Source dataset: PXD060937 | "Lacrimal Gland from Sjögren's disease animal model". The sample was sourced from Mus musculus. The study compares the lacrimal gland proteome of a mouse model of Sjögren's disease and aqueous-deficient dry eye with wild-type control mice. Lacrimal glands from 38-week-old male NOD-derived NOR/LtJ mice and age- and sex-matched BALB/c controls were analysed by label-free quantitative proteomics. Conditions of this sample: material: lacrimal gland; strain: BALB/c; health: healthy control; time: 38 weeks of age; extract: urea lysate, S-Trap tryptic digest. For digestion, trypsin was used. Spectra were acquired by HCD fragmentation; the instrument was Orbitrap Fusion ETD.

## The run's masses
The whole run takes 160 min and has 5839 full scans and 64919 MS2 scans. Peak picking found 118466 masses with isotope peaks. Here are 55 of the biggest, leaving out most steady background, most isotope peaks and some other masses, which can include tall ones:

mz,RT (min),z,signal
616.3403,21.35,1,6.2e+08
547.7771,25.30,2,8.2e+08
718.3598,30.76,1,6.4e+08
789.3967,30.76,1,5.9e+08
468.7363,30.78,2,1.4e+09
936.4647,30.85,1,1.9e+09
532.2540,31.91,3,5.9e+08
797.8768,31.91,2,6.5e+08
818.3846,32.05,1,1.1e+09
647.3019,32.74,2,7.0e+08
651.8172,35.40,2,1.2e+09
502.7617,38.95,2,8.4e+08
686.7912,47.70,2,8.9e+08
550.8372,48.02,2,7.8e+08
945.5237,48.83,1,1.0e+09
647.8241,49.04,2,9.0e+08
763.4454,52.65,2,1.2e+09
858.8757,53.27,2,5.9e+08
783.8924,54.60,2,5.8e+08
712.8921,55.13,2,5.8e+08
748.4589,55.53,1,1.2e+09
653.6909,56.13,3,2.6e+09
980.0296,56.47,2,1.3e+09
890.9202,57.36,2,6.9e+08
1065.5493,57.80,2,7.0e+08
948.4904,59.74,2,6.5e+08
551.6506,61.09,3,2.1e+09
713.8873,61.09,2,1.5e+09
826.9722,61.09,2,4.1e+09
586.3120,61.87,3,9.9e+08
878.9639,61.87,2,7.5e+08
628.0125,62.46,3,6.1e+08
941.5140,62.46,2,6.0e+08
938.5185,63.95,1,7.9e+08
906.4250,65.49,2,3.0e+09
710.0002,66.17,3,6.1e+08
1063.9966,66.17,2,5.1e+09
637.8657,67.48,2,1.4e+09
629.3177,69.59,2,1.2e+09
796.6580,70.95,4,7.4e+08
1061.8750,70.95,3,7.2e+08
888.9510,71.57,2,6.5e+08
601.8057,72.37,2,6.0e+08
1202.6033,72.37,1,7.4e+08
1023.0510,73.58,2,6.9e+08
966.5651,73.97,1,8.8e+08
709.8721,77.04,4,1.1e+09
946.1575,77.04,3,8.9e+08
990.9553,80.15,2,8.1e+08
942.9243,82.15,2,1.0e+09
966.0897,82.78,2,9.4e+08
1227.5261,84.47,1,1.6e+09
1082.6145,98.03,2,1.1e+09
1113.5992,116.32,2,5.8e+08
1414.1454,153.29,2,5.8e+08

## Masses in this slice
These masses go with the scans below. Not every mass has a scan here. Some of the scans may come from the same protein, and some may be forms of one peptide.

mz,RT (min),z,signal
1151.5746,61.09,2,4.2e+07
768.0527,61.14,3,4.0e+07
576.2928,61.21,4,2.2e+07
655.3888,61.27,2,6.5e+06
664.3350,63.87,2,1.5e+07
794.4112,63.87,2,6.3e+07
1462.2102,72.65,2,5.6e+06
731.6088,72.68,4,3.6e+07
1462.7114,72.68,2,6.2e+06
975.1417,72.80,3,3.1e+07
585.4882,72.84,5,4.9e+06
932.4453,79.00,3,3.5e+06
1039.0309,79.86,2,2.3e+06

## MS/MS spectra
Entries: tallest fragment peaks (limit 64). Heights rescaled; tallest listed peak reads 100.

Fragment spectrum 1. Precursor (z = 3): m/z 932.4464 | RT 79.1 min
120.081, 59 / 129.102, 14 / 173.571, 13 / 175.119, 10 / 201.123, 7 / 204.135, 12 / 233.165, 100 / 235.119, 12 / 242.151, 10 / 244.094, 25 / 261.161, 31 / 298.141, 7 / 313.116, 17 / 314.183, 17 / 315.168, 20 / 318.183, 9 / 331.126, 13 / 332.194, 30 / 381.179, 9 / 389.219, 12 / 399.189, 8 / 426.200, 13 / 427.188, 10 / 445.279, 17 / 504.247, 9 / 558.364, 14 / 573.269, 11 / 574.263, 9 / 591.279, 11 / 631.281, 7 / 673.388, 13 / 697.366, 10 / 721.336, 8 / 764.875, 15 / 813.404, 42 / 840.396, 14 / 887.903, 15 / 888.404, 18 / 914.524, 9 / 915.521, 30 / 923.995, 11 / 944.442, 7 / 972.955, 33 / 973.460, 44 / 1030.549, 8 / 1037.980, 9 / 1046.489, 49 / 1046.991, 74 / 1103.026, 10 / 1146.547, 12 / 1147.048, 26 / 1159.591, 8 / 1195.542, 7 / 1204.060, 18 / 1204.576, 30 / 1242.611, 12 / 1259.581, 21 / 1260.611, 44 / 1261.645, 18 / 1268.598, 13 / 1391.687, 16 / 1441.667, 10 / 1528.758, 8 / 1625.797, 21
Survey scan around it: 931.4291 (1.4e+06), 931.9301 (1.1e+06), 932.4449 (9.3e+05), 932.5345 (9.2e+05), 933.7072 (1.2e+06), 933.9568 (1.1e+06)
Proposed peptide: FIQDSIFGLC(mmts)PHMTEDNKDLIQGK, firm
Protein: Protein disulfide-isomerase A3 (Pdia3, P27773)
Peak assignments:
| m/z | ion |
|---|---|
| 120.081 | imm(F) |
| 129.102 | y_1-H2O |
| 201.123 | internal SI |
| 204.135 | y_2 |
| 233.165 | a_2 |
| 235.119 | internal PH |
| 242.151 | internal IQ |
| 244.094 | internal QD |
| 261.161 | b_2 |
| 313.116 | internal QDS-H2O |
| 314.183 | y_3-H2O |
| 315.168 | y_3-NH3 |
| 318.183 | internal IFG |
| 331.126 | internal QDS |
| 332.194 | y_3 |
| 389.219 | b_3 |
| 445.279 | y_4 |
| 504.247 | b_4 |
| 558.364 | y_5 |
| 573.269 | b_5-H2O |
| 591.279 | b_5 |
| 673.388 | y_6 |
| 764.875 | y_13^2 |
| 813.404 | y_14^2 |
| 887.903 | y_15^2 |
| 888.404 | y_15^2 iso1 |
| 915.521 | y_8 |
| 944.442 | y_16^2 |
| 972.955 | y_17^2 |
| 973.460 | y_17^2 iso1 |
| 1030.549 | y_9 |
| 1037.980 | y_18-NH3^2 |
| 1046.489 | y_18^2 |
| 1046.991 | y_18^2 iso1 |
| 1103.026 | y_19^2 |
| 1146.547 | y_20^2 |
| 1147.048 | y_20^2 iso1 |
| 1159.591 | y_10 |
| 1195.542 | y_21-NH3^2 |
| 1204.060 | y_21^2 |
| 1259.581 | y_22-NH3^2 |
| 1391.687 | y_12 |
| 1528.758 | y_13 |
| 1625.797 | y_14 |

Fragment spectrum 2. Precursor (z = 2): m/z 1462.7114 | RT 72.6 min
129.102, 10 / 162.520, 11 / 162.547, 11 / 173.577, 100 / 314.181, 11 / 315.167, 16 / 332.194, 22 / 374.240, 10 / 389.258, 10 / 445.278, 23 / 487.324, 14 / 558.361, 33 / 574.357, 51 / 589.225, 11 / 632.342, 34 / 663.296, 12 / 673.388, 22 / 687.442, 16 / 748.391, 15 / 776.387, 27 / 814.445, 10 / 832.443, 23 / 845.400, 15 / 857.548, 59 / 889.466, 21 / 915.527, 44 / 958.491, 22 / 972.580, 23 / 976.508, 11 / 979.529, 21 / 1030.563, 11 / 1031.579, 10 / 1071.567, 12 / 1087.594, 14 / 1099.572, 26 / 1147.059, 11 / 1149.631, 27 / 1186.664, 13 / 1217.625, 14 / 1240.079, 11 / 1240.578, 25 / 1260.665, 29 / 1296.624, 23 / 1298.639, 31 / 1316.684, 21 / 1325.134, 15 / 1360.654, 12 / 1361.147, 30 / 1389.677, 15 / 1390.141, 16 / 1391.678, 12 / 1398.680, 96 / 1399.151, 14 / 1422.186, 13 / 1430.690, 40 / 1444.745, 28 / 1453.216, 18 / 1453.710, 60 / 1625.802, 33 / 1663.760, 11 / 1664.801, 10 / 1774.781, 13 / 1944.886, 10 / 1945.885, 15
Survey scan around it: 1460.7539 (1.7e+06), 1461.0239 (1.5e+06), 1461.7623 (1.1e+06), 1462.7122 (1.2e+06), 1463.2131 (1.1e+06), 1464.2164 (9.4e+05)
Proposed peptide: KFIQDSIFGLC(mmts)PHMTEDNKDLIQGK at M+1, firm
Protein: Protein disulfide-isomerase A3 (Pdia3, P27773)
Peak assignments:
| m/z | ion |
|---|---|
| 129.102 | y_1-H2O |
| 314.181 | y_3-H2O |
| 315.167 | y_3-NH3 |
| 332.194 | y_3 |
| 389.258 | b_3 |
| 445.278 | y_4 |
| 558.361 | y_5 |
| 632.342 | b_5 |
| 673.388 | y_6 |
| 814.445 | b_7-H2O |
| 915.527 | y_8 |
| 979.529 | b_8 |
| 1030.563 | y_9 |
| 1149.631 | b_10 |
| 1240.079 | b_21^2 |
| 1240.578 | b_21^2 iso1 |
| 1260.665 | y_11 |
| 1296.624 | b_22^2 |
| 1298.639 | b_11 |
| 1360.654 | b_23^2 |
| 1361.147 | b_23^2 iso1 |
| 1391.678 | y_12 |
| 1453.216 | p-H2O^2 |
| 1453.710 | p-NH3^2 |
| 1625.802 | y_14 |
| 1663.760 | b_14 |
| 1774.781 | y_15 |
| 1944.886 | y_17 |
| 1945.885 | y_17 iso1 |

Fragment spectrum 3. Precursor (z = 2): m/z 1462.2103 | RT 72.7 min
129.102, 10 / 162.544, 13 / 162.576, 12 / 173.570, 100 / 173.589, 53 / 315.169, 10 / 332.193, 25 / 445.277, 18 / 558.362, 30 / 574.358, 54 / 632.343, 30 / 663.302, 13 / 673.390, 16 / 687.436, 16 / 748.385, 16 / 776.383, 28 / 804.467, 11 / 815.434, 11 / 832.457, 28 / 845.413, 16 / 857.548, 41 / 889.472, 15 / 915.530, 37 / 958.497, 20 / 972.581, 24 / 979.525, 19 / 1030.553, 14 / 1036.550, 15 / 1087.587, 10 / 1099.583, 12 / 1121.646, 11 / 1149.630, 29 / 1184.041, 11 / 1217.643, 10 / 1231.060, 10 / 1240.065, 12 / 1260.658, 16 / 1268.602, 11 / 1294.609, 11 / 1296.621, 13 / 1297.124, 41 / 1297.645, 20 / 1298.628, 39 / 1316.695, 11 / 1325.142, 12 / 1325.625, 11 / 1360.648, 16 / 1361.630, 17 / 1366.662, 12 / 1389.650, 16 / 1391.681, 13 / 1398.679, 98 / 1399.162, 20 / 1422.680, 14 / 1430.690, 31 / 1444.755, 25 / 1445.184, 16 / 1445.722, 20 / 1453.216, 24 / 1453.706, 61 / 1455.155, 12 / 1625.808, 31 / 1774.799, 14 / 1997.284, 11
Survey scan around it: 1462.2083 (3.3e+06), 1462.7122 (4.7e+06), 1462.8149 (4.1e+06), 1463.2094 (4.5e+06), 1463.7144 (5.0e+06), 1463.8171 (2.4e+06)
Compared with scan 1, this peptide measures about 128.09 Da heavier. Shared peaks include that scan's y_3, y_4, y_5, y_6, y_8, y_9, y_12 and y_14. Moved by the same mass: scan 1's b_4 to 632.343 (b_5 here).
Proposed peptide: KFIQDSIFGLC(mmts)PHMTEDNKDLIQGK, firm
Protein: Protein disulfide-isomerase A3 (Pdia3, P27773)
Peak assignments:
| m/z | ion |
|---|---|
| 129.102 | y_1-H2O |
| 315.169 | y_3-NH3 |
| 332.193 | y_3 |
| 445.277 | y_4 |
| 558.362 | y_5 |
| 632.343 | b_5 |
| 673.390 | y_6 |
| 804.467 | a_7 |
| 815.434 | b_7-NH3 |
| 832.457 | b_7 |
| 915.530 | y_8 |
| 979.525 | b_8 |
| 1030.553 | y_9 |
| 1036.550 | b_9 |
| 1149.630 | b_10 |
| 1296.621 | b_22^2 |
| 1298.628 | b_11 |
| 1360.648 | b_23^2 |
| 1389.650 | y_24-NH3^2 |
| 1391.681 | y_12 |
| 1453.216 | p-H2O^2 |
| 1453.706 | p-NH3^2 |
| 1625.808 | y_14 |
| 1774.799 | y_15 |

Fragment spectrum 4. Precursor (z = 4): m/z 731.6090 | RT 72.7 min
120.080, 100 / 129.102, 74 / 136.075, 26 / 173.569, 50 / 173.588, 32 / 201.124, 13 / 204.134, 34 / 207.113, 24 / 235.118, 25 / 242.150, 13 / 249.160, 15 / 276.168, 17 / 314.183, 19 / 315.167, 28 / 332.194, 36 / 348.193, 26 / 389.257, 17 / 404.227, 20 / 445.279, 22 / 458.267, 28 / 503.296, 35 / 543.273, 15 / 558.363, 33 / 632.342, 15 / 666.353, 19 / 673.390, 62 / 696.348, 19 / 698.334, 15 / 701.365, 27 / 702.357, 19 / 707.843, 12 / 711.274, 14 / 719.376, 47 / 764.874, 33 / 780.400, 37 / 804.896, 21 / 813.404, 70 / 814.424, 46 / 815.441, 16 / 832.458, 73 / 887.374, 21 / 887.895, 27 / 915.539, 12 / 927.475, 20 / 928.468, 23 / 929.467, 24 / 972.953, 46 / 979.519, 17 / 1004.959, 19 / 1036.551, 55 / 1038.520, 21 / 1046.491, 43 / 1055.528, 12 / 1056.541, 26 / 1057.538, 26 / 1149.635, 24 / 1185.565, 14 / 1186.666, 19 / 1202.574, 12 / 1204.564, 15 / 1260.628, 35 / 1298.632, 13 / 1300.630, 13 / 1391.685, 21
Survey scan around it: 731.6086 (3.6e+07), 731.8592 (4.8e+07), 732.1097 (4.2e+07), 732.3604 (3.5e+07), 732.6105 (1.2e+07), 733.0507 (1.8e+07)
The same neutral mass as scan 3, at another charge and at about the same time. The peaks in common include scan 3's b_10, b_11, y_3, y_4, y_5, y_6, y_8 and y_12.
Proposed peptide: KFIQDSIFGLC(mmts)PHMTEDNKDLIQGK, firm
Protein: Protein disulfide-isomerase A3 (Pdia3, P27773)
Peak assignments:
| m/z | ion |
|---|---|
| 120.080 | imm(F) |
| 129.102 | y_1-H2O |
| 201.124 | internal SI |
| 204.134 | y_2 |
| 235.118 | internal PH |
| 242.150 | internal IQ |
| 276.168 | b_2 |
| 314.183 | y_3-H2O |
| 315.167 | y_3-NH3 |
| 332.194 | y_3 |
| 389.257 | b_3 |
| 445.279 | y_4 |
| 458.267 | y_8^2 |
| 558.363 | y_5 |
| 632.342 | b_5 |
| 673.390 | y_6 |
| 696.348 | y_12^2 |
| 701.365 | b_6-H2O |
| 711.274 | internal PHMTED |
| 719.376 | b_6 |
| 764.874 | y_13^2 |
| 804.896 | y_14-NH3^2 |
| 813.404 | y_14^2 |
| 815.441 | b_7-NH3 |
| 832.458 | b_7 |
| 887.895 | y_15^2 |
| 915.539 | y_8 |
| 972.953 | y_17^2 |
| 979.519 | b_8 |
| 1004.959 | b_17^2 |
| 1036.551 | b_9 |
| 1046.491 | y_18^2 |
| 1149.635 | b_10 |
| 1298.632 | b_11 |
| 1391.685 | y_12 |
Likely interfering peptide: AYLVSNEPMEGAFNYVQTR [z=3] - b_3 348.193, y_3 404.227, y_4 503.296, y_6 780.400, y_7 927.475, y_9 1055.528

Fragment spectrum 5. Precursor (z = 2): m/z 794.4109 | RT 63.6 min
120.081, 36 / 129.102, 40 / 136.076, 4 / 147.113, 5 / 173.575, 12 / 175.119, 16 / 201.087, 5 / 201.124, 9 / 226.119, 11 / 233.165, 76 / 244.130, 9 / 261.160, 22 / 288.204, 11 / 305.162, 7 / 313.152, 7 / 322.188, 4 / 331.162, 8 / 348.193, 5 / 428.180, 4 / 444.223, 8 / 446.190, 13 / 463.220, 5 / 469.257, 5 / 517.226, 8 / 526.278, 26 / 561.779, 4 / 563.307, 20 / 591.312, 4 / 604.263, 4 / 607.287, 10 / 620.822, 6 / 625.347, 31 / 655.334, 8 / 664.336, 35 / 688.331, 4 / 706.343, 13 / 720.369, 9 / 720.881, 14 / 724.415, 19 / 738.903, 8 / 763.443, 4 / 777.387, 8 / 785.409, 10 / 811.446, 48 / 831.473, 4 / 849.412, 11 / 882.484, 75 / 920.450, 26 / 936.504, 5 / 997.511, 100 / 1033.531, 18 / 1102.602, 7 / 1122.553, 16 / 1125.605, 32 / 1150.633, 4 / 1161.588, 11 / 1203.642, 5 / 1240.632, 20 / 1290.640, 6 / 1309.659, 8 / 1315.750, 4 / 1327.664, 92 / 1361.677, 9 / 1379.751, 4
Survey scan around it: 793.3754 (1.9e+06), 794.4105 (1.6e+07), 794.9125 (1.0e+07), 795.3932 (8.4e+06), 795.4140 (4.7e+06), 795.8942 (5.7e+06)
Proposed peptide: FISDKDASVVGFFR, firm
Protein: Protein disulfide-isomerase A3 (Pdia3, P27773)
Peak assignments:
| m/z | ion |
|---|---|
| 120.081 | imm(F) |
| 175.119 | y_1 |
| 201.124 | internal IS |
| 233.165 | a_2 |
| 244.130 | internal DK |
| 261.160 | b_2 |
| 305.162 | y_2-NH3 |
| 313.152 | internal SDK-H2O |
| 322.188 | y_2 |
| 331.162 | internal SDK |
| 348.193 | b_3 |
| 446.190 | internal SDKD |
| 463.220 | b_4 |
| 469.257 | y_3 |
| 526.278 | y_4 |
| 563.307 | y_10^2 |
| 591.312 | b_5 |
| 620.822 | y_11^2 |
| 625.347 | y_5 |
| 655.334 | y_12-H2O^2 |
| 664.336 | y_12^2 |
| 688.331 | b_6-H2O |
| 706.343 | b_6 |
| 720.881 | y_13^2 |
| 724.415 | y_6 |
| 785.409 | p-H2O^2 |
| 811.446 | y_7 |
| 882.484 | y_8 |
| 997.511 | y_9 |
| 1125.605 | y_10 |
| 1240.632 | y_11 |
| 1309.659 | y_12-H2O |
| 1327.664 | y_12 |
Likely interfering peptide: EVAEQLAEIYGPDR [z=2] - y_4 444.223, y_5 607.287, y_6 720.369, y_7 849.412, y_8 920.450, y_9 1033.531, y_10 1161.588, y_11 1290.640, y_12 1361.677

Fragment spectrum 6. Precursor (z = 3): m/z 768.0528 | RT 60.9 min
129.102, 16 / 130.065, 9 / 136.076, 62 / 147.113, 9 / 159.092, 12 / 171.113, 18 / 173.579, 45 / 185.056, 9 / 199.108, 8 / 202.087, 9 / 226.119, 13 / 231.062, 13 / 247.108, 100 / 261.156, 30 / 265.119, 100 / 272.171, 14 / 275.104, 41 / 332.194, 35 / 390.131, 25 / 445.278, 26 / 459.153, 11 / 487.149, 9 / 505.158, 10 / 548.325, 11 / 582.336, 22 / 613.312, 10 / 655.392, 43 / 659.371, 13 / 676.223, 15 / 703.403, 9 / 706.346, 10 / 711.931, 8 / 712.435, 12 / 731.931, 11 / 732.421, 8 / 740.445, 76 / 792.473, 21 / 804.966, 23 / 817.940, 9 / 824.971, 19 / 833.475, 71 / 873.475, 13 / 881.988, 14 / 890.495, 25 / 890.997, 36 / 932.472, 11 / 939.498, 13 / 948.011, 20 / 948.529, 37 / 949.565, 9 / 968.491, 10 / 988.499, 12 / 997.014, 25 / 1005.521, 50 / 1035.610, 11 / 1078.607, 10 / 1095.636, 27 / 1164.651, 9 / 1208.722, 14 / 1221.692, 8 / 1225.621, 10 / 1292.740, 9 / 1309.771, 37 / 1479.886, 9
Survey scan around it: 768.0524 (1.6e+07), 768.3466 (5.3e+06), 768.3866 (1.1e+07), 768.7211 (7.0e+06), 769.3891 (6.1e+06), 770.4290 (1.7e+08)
Proposed peptide: EYDDNGEGITIFRPLHLANK, firm
Protein: Protein disulfide-isomerase A3 (Pdia3, P27773)
Peak assignments:
| m/z | ion |
|---|---|
| 129.102 | y_1-H2O |
| 136.076 | imm(Y) |
| 147.113 | y_1 |
| 171.113 | internal GI |
| 231.062 | internal DD |
| 261.156 | y_2 |
| 265.119 | a_2 |
| 275.104 | b_2-H2O |
| 332.194 | y_3 |
| 390.131 | b_3-H2O |
| 445.278 | y_4 |
| 505.158 | b_4-H2O |
| 548.325 | y_9^2 |
| 582.336 | y_5 |
| 655.392 | y_11^2 |
| 676.223 | b_6-H2O |
| 711.931 | y_12^2 |
| 712.435 | y_12^2 iso1 |
| 731.931 | y_13-NH3^2 |
| 740.445 | y_13^2 |
| 792.473 | y_7 |
| 804.966 | y_14^2 |
| 824.971 | y_15-NH3^2 |
| 833.475 | y_15^2 |
| 881.988 | y_16-NH3^2 |
| 890.495 | y_16^2 |
| 890.997 | y_16^2 iso1 |
| 939.498 | y_17-NH3^2 |
| 948.011 | y_17^2 |
| 997.014 | y_18-NH3^2 |
| 1005.521 | y_18^2 |
| 1078.607 | y_9-NH3 |
| 1095.636 | y_9 |
| 1208.722 | y_10 |
| 1292.740 | y_11-NH3 |
| 1309.771 | y_11 |
| 1479.886 | y_13 |

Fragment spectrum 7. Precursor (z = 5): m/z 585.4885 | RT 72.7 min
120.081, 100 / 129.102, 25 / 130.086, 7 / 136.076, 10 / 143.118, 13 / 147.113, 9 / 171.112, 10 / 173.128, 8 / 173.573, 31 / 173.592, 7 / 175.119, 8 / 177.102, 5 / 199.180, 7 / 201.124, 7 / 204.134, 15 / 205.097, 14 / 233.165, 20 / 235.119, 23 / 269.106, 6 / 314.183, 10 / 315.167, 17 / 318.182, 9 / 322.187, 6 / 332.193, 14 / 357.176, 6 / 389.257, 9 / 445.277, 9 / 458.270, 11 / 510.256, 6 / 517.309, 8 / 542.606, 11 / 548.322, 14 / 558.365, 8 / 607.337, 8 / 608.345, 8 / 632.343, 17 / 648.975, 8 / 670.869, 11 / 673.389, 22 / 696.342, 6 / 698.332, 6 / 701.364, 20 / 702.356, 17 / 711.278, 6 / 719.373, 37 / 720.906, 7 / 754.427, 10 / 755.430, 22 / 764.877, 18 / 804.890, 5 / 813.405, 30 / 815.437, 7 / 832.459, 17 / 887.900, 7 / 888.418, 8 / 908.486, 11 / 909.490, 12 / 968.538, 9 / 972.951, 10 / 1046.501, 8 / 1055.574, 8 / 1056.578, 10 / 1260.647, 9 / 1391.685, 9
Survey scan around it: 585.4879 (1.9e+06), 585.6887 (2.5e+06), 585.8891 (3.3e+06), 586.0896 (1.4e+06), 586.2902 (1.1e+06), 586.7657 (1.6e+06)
The same neutral mass as scan 3, in a different charge state and at about the same time. The peaks in common include scan 3's b_5, b_7, y_3, y_4, y_5, y_6 and y_12.
Proposed peptide: KFIQDSIFGLC(mmts)PHMTEDNKDLIQGK, firm
Protein: Protein disulfide-isomerase A3 (Pdia3, P27773)
Peak assignments:
| m/z | ion |
|---|---|
| 120.081 | imm(F) |
| 129.102 | y_1-H2O |
| 130.086 | y_1-NH3 |
| 143.118 | internal GL-CO |
| 147.113 | y_1 |
| 171.112 | internal GL |
| 173.128 | internal SI-CO |
| 177.102 | internal FG-CO |
| 201.124 | internal SI |
| 204.134 | y_2 |
| 205.097 | internal FG |
| 235.119 | internal PH |
| 269.106 | internal HM |
| 314.183 | y_3-H2O |
| 315.167 | y_3-NH3 |
| 318.182 | internal IFG |
| 332.193 | y_3 |
| 357.176 | internal IQD |
| 389.257 | b_3 |
| 445.277 | y_4 |
| 458.270 | y_8^2 |
| 510.256 | y_13^3 |
| 517.309 | b_4 |
| 542.606 | y_14^3 |
| 558.365 | y_5 |
| 632.343 | b_5 |
| 648.975 | y_17^3 |
| 673.389 | y_6 |
| 696.342 | y_12^2 |
| 701.364 | b_6-H2O |
| 702.356 | b_6-NH3 |
| 711.278 | internal PHMTED |
| 719.373 | b_6 |
| 764.877 | y_13^2 |
| 804.890 | y_14-NH3^2 |
| 813.405 | y_14^2 |
| 815.437 | b_7-NH3 |
| 832.459 | b_7 |
| 887.900 | y_15^2 |
| 972.951 | y_17^2 |
| 1046.501 | y_18^2 |
| 1260.647 | y_11 |
| 1391.685 | y_12 |

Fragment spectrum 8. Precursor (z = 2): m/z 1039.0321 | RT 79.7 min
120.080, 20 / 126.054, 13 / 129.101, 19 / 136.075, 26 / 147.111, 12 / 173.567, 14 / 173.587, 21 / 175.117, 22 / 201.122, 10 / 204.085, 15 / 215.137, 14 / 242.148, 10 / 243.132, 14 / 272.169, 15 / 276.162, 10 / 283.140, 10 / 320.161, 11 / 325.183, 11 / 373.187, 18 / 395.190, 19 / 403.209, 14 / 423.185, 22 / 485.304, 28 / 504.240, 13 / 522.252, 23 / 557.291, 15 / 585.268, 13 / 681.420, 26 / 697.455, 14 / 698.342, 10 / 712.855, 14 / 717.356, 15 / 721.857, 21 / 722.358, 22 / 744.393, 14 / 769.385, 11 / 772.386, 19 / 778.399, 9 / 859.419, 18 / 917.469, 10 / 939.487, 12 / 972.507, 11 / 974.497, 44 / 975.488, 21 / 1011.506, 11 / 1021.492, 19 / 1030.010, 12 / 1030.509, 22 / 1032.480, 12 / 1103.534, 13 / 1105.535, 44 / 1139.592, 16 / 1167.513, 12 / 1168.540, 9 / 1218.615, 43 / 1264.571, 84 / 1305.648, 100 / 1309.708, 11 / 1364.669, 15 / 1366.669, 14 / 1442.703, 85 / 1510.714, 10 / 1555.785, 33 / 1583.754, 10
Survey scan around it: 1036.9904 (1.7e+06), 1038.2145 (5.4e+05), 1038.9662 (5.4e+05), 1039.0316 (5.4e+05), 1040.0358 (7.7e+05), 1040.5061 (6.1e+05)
Proposed peptide: TTGYVIHSLMGSINSIMPR, firm
Protein: Very-long-chain 3-oxoacyl-CoA reductase (Hsd17b12, O70503)
Peak assignments:
| m/z | ion |
|---|---|
| 136.075 | imm(Y) |
| 175.117 | y_1 |
| 201.122 | internal SL |
| 272.169 | y_2 |
| 395.190 | a_4 |
| 403.209 | y_3 |
| 423.185 | b_4 |
| 504.240 | b_5-H2O |
| 522.252 | b_5 |
| 712.855 | y_13-H2O^2 |
| 717.356 | y_6 |
| 721.857 | y_13^2 |
| 722.358 | y_13^2 iso1 |
| 744.393 | a_7 |
| 769.385 | y_14-H2O^2 |
| 772.386 | b_7 |
| 778.399 | y_14^2 |
| 859.419 | b_8 |
| 917.469 | y_8 |
| 972.507 | b_9 |
| 974.497 | y_9 |
| 1030.010 | p-H2O^2 |
| 1030.509 | p-NH3^2 |
| 1103.534 | b_10 |
| 1105.535 | y_10 |
| 1218.615 | y_11 |
| 1305.648 | y_12 |
| 1442.703 | y_13 |
| 1555.785 | y_14 |

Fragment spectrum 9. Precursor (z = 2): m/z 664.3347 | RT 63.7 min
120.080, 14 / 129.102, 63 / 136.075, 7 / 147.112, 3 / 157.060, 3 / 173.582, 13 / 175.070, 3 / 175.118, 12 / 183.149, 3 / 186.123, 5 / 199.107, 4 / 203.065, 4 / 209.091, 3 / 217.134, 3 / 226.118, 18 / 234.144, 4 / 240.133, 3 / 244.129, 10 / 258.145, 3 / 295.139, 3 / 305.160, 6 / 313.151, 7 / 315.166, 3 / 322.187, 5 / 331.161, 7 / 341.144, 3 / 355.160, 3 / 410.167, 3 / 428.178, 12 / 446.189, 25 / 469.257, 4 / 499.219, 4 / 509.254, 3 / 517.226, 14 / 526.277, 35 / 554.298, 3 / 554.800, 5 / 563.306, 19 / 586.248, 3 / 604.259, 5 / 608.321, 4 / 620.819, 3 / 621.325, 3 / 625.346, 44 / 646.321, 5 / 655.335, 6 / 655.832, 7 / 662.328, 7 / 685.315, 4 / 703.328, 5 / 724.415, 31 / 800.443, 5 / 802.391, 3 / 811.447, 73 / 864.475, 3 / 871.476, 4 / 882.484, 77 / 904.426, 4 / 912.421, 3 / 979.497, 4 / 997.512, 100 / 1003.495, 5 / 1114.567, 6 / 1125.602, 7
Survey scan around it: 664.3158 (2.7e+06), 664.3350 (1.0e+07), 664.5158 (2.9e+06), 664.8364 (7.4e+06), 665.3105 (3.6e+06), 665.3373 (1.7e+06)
Relative to scan 5, the neutral mass is about 260.15 Da lighter. The two peak together, so the shorter may have broken off the longer in the ion source. Recurring here: scan 5's y_5, y_6, y_7, y_8, y_9, y_10, y_10^2 and y_11^2. Moved by the same mass: that scan's b_4 to 203.065 (b_2 here), b_5 to 331.161 (b_3 here), b_6 to 446.189 (b_4 here).
Proposed peptide: SDKDASVVGFFR, firm
Protein: Protein disulfide-isomerase A3 (Pdia3, P27773)
Peak assignments:
| m/z | ion |
|---|---|
| 120.080 | imm(F) |
| 175.070 | a_2 |
| 175.118 | y_1 |
| 203.065 | b_2 |
| 240.133 | internal ASV-H2O |
| 244.129 | internal DK |
| 258.145 | internal ASV |
| 305.160 | y_2-NH3 |
| 313.151 | b_3-H2O |
| 315.166 | internal KDA |
| 322.187 | y_2 |
| 331.161 | b_3 |
| 428.178 | b_4-H2O |
| 446.189 | b_4 |
| 469.257 | y_3 |
| 499.219 | b_5-H2O |
| 509.254 | y_4-NH3 |
| 517.226 | b_5 |
| 526.277 | y_4 |
| 554.298 | y_10-H2O^2 |
| 563.306 | y_10^2 |
| 586.248 | b_6-H2O |
| 604.259 | b_6 |
| 608.321 | y_5-NH3 |
| 620.819 | y_11^2 |
| 621.325 | y_11^2 iso1 |
| 625.346 | y_5 |
| 655.335 | p-H2O^2 |
| 655.832 | p-H2O^2 iso1 |
| 685.315 | b_7-H2O |
| 703.328 | b_7 |
| 724.415 | y_6 |
| 802.391 | b_8 |
| 811.447 | y_7 |
| 864.475 | y_8-H2O |
| 882.484 | y_8 |
| 979.497 | y_9-H2O |
| 997.512 | y_9 |
| 1125.602 | y_10 |

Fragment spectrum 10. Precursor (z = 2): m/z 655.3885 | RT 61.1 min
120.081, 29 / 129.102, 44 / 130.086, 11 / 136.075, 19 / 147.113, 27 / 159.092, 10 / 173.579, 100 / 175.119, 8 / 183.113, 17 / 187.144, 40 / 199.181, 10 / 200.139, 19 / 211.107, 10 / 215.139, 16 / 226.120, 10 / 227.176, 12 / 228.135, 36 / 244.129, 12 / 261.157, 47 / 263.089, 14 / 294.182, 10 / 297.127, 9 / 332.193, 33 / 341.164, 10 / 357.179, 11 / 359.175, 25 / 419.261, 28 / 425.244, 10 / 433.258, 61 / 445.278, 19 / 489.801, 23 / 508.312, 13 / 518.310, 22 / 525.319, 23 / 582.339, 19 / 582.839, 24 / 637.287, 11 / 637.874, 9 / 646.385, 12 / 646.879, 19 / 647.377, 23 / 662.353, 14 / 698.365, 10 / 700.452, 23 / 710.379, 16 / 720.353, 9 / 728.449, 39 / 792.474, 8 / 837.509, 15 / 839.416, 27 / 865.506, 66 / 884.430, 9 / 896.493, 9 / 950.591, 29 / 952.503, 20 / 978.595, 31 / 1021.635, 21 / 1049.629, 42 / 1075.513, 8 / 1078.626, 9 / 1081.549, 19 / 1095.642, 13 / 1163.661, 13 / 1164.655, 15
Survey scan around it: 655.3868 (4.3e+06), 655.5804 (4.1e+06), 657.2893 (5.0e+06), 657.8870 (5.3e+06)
Relative to scan 6, this peptide measures about 992.37 Da lighter. The peaks in common include that scan's y_1, y_2, y_3, y_4, y_5, y_7 and y_9.
Proposed peptide: TIFRPLHLANK, firm
Protein: Protein disulfide-isomerase A3 (Pdia3, P27773)
Peak assignments:
| m/z | ion |
|---|---|
| 120.081 | imm(F) |
| 129.102 | y_1-H2O |
| 130.086 | y_1-NH3 |
| 147.113 | y_1 |
| 187.144 | a_2 |
| 215.139 | b_2 |
| 244.129 | y_2-NH3 |
| 261.157 | y_2 |
| 332.193 | y_3 |
| 433.258 | b_7^2 |
| 445.278 | y_4 |
| 489.801 | b_8^2 |
| 518.310 | b_4 |
| 525.319 | b_9^2 |
| 582.339 | y_5 |
| 646.385 | p-H2O^2 |
| 646.879 | p-NH3^2 |
| 647.377 | p-NH3^2 iso1 |
| 700.452 | a_6 |
| 728.449 | b_6 |
| 792.474 | y_7 |
| 837.509 | a_7 |
| 865.506 | b_7 |
| 950.591 | a_8 |
| 978.595 | b_8 |
| 1021.635 | a_9 |
| 1049.629 | b_9 |
| 1078.626 | y_9-NH3 |
| 1095.642 | y_9 |
| 1163.661 | b_10 |
| 1164.655 | b_10 iso1 |

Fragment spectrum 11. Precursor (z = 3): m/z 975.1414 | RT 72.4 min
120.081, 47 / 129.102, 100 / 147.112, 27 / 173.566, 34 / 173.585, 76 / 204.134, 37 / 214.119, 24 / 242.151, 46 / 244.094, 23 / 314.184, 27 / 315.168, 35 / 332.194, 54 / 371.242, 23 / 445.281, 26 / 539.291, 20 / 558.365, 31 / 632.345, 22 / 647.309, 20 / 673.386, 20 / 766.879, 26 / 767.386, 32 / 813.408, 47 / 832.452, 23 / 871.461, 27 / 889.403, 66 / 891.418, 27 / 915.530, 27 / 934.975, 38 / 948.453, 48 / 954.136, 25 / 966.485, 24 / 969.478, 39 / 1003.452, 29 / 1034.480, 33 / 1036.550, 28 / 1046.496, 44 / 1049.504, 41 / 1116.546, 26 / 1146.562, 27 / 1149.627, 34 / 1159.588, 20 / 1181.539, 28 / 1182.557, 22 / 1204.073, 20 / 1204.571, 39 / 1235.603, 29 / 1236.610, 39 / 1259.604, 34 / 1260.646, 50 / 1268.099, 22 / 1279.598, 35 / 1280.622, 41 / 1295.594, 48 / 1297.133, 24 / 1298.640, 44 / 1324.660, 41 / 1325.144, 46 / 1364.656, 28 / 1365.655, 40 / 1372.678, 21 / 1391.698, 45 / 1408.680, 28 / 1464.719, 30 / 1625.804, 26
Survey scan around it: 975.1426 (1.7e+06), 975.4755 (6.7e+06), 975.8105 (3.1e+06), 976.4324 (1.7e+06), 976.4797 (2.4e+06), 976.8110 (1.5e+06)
The same neutral mass as scan 3, in a different charge state and at about the same time. Recurring here: scan 3's b_11, y_3, y_4, y_5, y_6, y_8, y_12 and y_14.
Proposed peptide: KFIQDSIFGLC(mmts)PHMTEDNKDLIQGK, firm
Protein: Protein disulfide-isomerase A3 (Pdia3, P27773)
Peak assignments:
| m/z | ion |
|---|---|
| 120.081 | imm(F) |
| 129.102 | y_1-H2O |
| 147.112 | y_1 |
| 204.134 | y_2 |
| 242.151 | internal IQ |
| 244.094 | internal QD |
| 314.184 | y_3-H2O |
| 315.168 | y_3-NH3 |
| 332.194 | y_3 |
| 371.242 | b_3-H2O |
| 445.281 | y_4 |
| 558.365 | y_5 |
| 632.345 | b_5 |
| 673.386 | y_6 |
| 766.879 | b_13^2 |
| 767.386 | b_13^2 iso1 |
| 813.408 | y_14^2 |
| 832.452 | b_7 |
| 915.530 | y_8 |
| 969.478 | p-NH3^3 |
| 1036.550 | b_9 |
| 1046.496 | y_18^2 |
| 1146.562 | y_20^2 |
| 1149.627 | b_10 |
| 1159.588 | y_10 |
| 1204.073 | y_21^2 |
| 1204.571 | y_21^2 iso1 |
| 1259.604 | y_22-NH3^2 |
| 1260.646 | y_11 |
| 1268.099 | y_22^2 |
| 1280.622 | b_11-H2O |
| 1298.640 | b_11 |
| 1324.660 | y_23^2 |
| 1391.698 | y_12 |
| 1625.804 | y_14 |

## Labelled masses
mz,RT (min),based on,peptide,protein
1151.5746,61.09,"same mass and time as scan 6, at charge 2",EYDDNGEGITIFRPLHLANK,Pdia3
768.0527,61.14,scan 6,EYDDNGEGITIFRPLHLANK,Pdia3
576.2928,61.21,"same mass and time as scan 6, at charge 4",EYDDNGEGITIFRPLHLANK,Pdia3
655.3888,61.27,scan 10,TIFRPLHLANK,Pdia3
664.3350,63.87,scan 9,SDKDASVVGFFR,Pdia3
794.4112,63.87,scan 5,FISDKDASVVGFFR,Pdia3
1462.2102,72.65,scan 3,KFIQDSIFGLC(mmts)PHMTEDNKDLIQGK,Pdia3
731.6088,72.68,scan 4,KFIQDSIFGLC(mmts)PHMTEDNKDLIQGK,Pdia3
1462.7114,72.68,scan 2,KFIQDSIFGLC(mmts)PHMTEDNKDLIQGK at M+1,Pdia3
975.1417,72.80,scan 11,KFIQDSIFGLC(mmts)PHMTEDNKDLIQGK,Pdia3
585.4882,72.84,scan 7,KFIQDSIFGLC(mmts)PHMTEDNKDLIQGK,Pdia3
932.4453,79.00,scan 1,FIQDSIFGLC(mmts)PHMTEDNKDLIQGK,Pdia3
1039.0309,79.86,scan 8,TTGYVIHSLMGSINSIMPR,Hsd17b12

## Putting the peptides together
- Scans 1, 2, 3, 4, 5, 6, 7, 9, 10 and 11: 6 peptides of Protein disulfide-isomerase A3 (Pdia3, P27773). These scans cover residues 148-161, 195-214 and 234-258 of its 505 residues.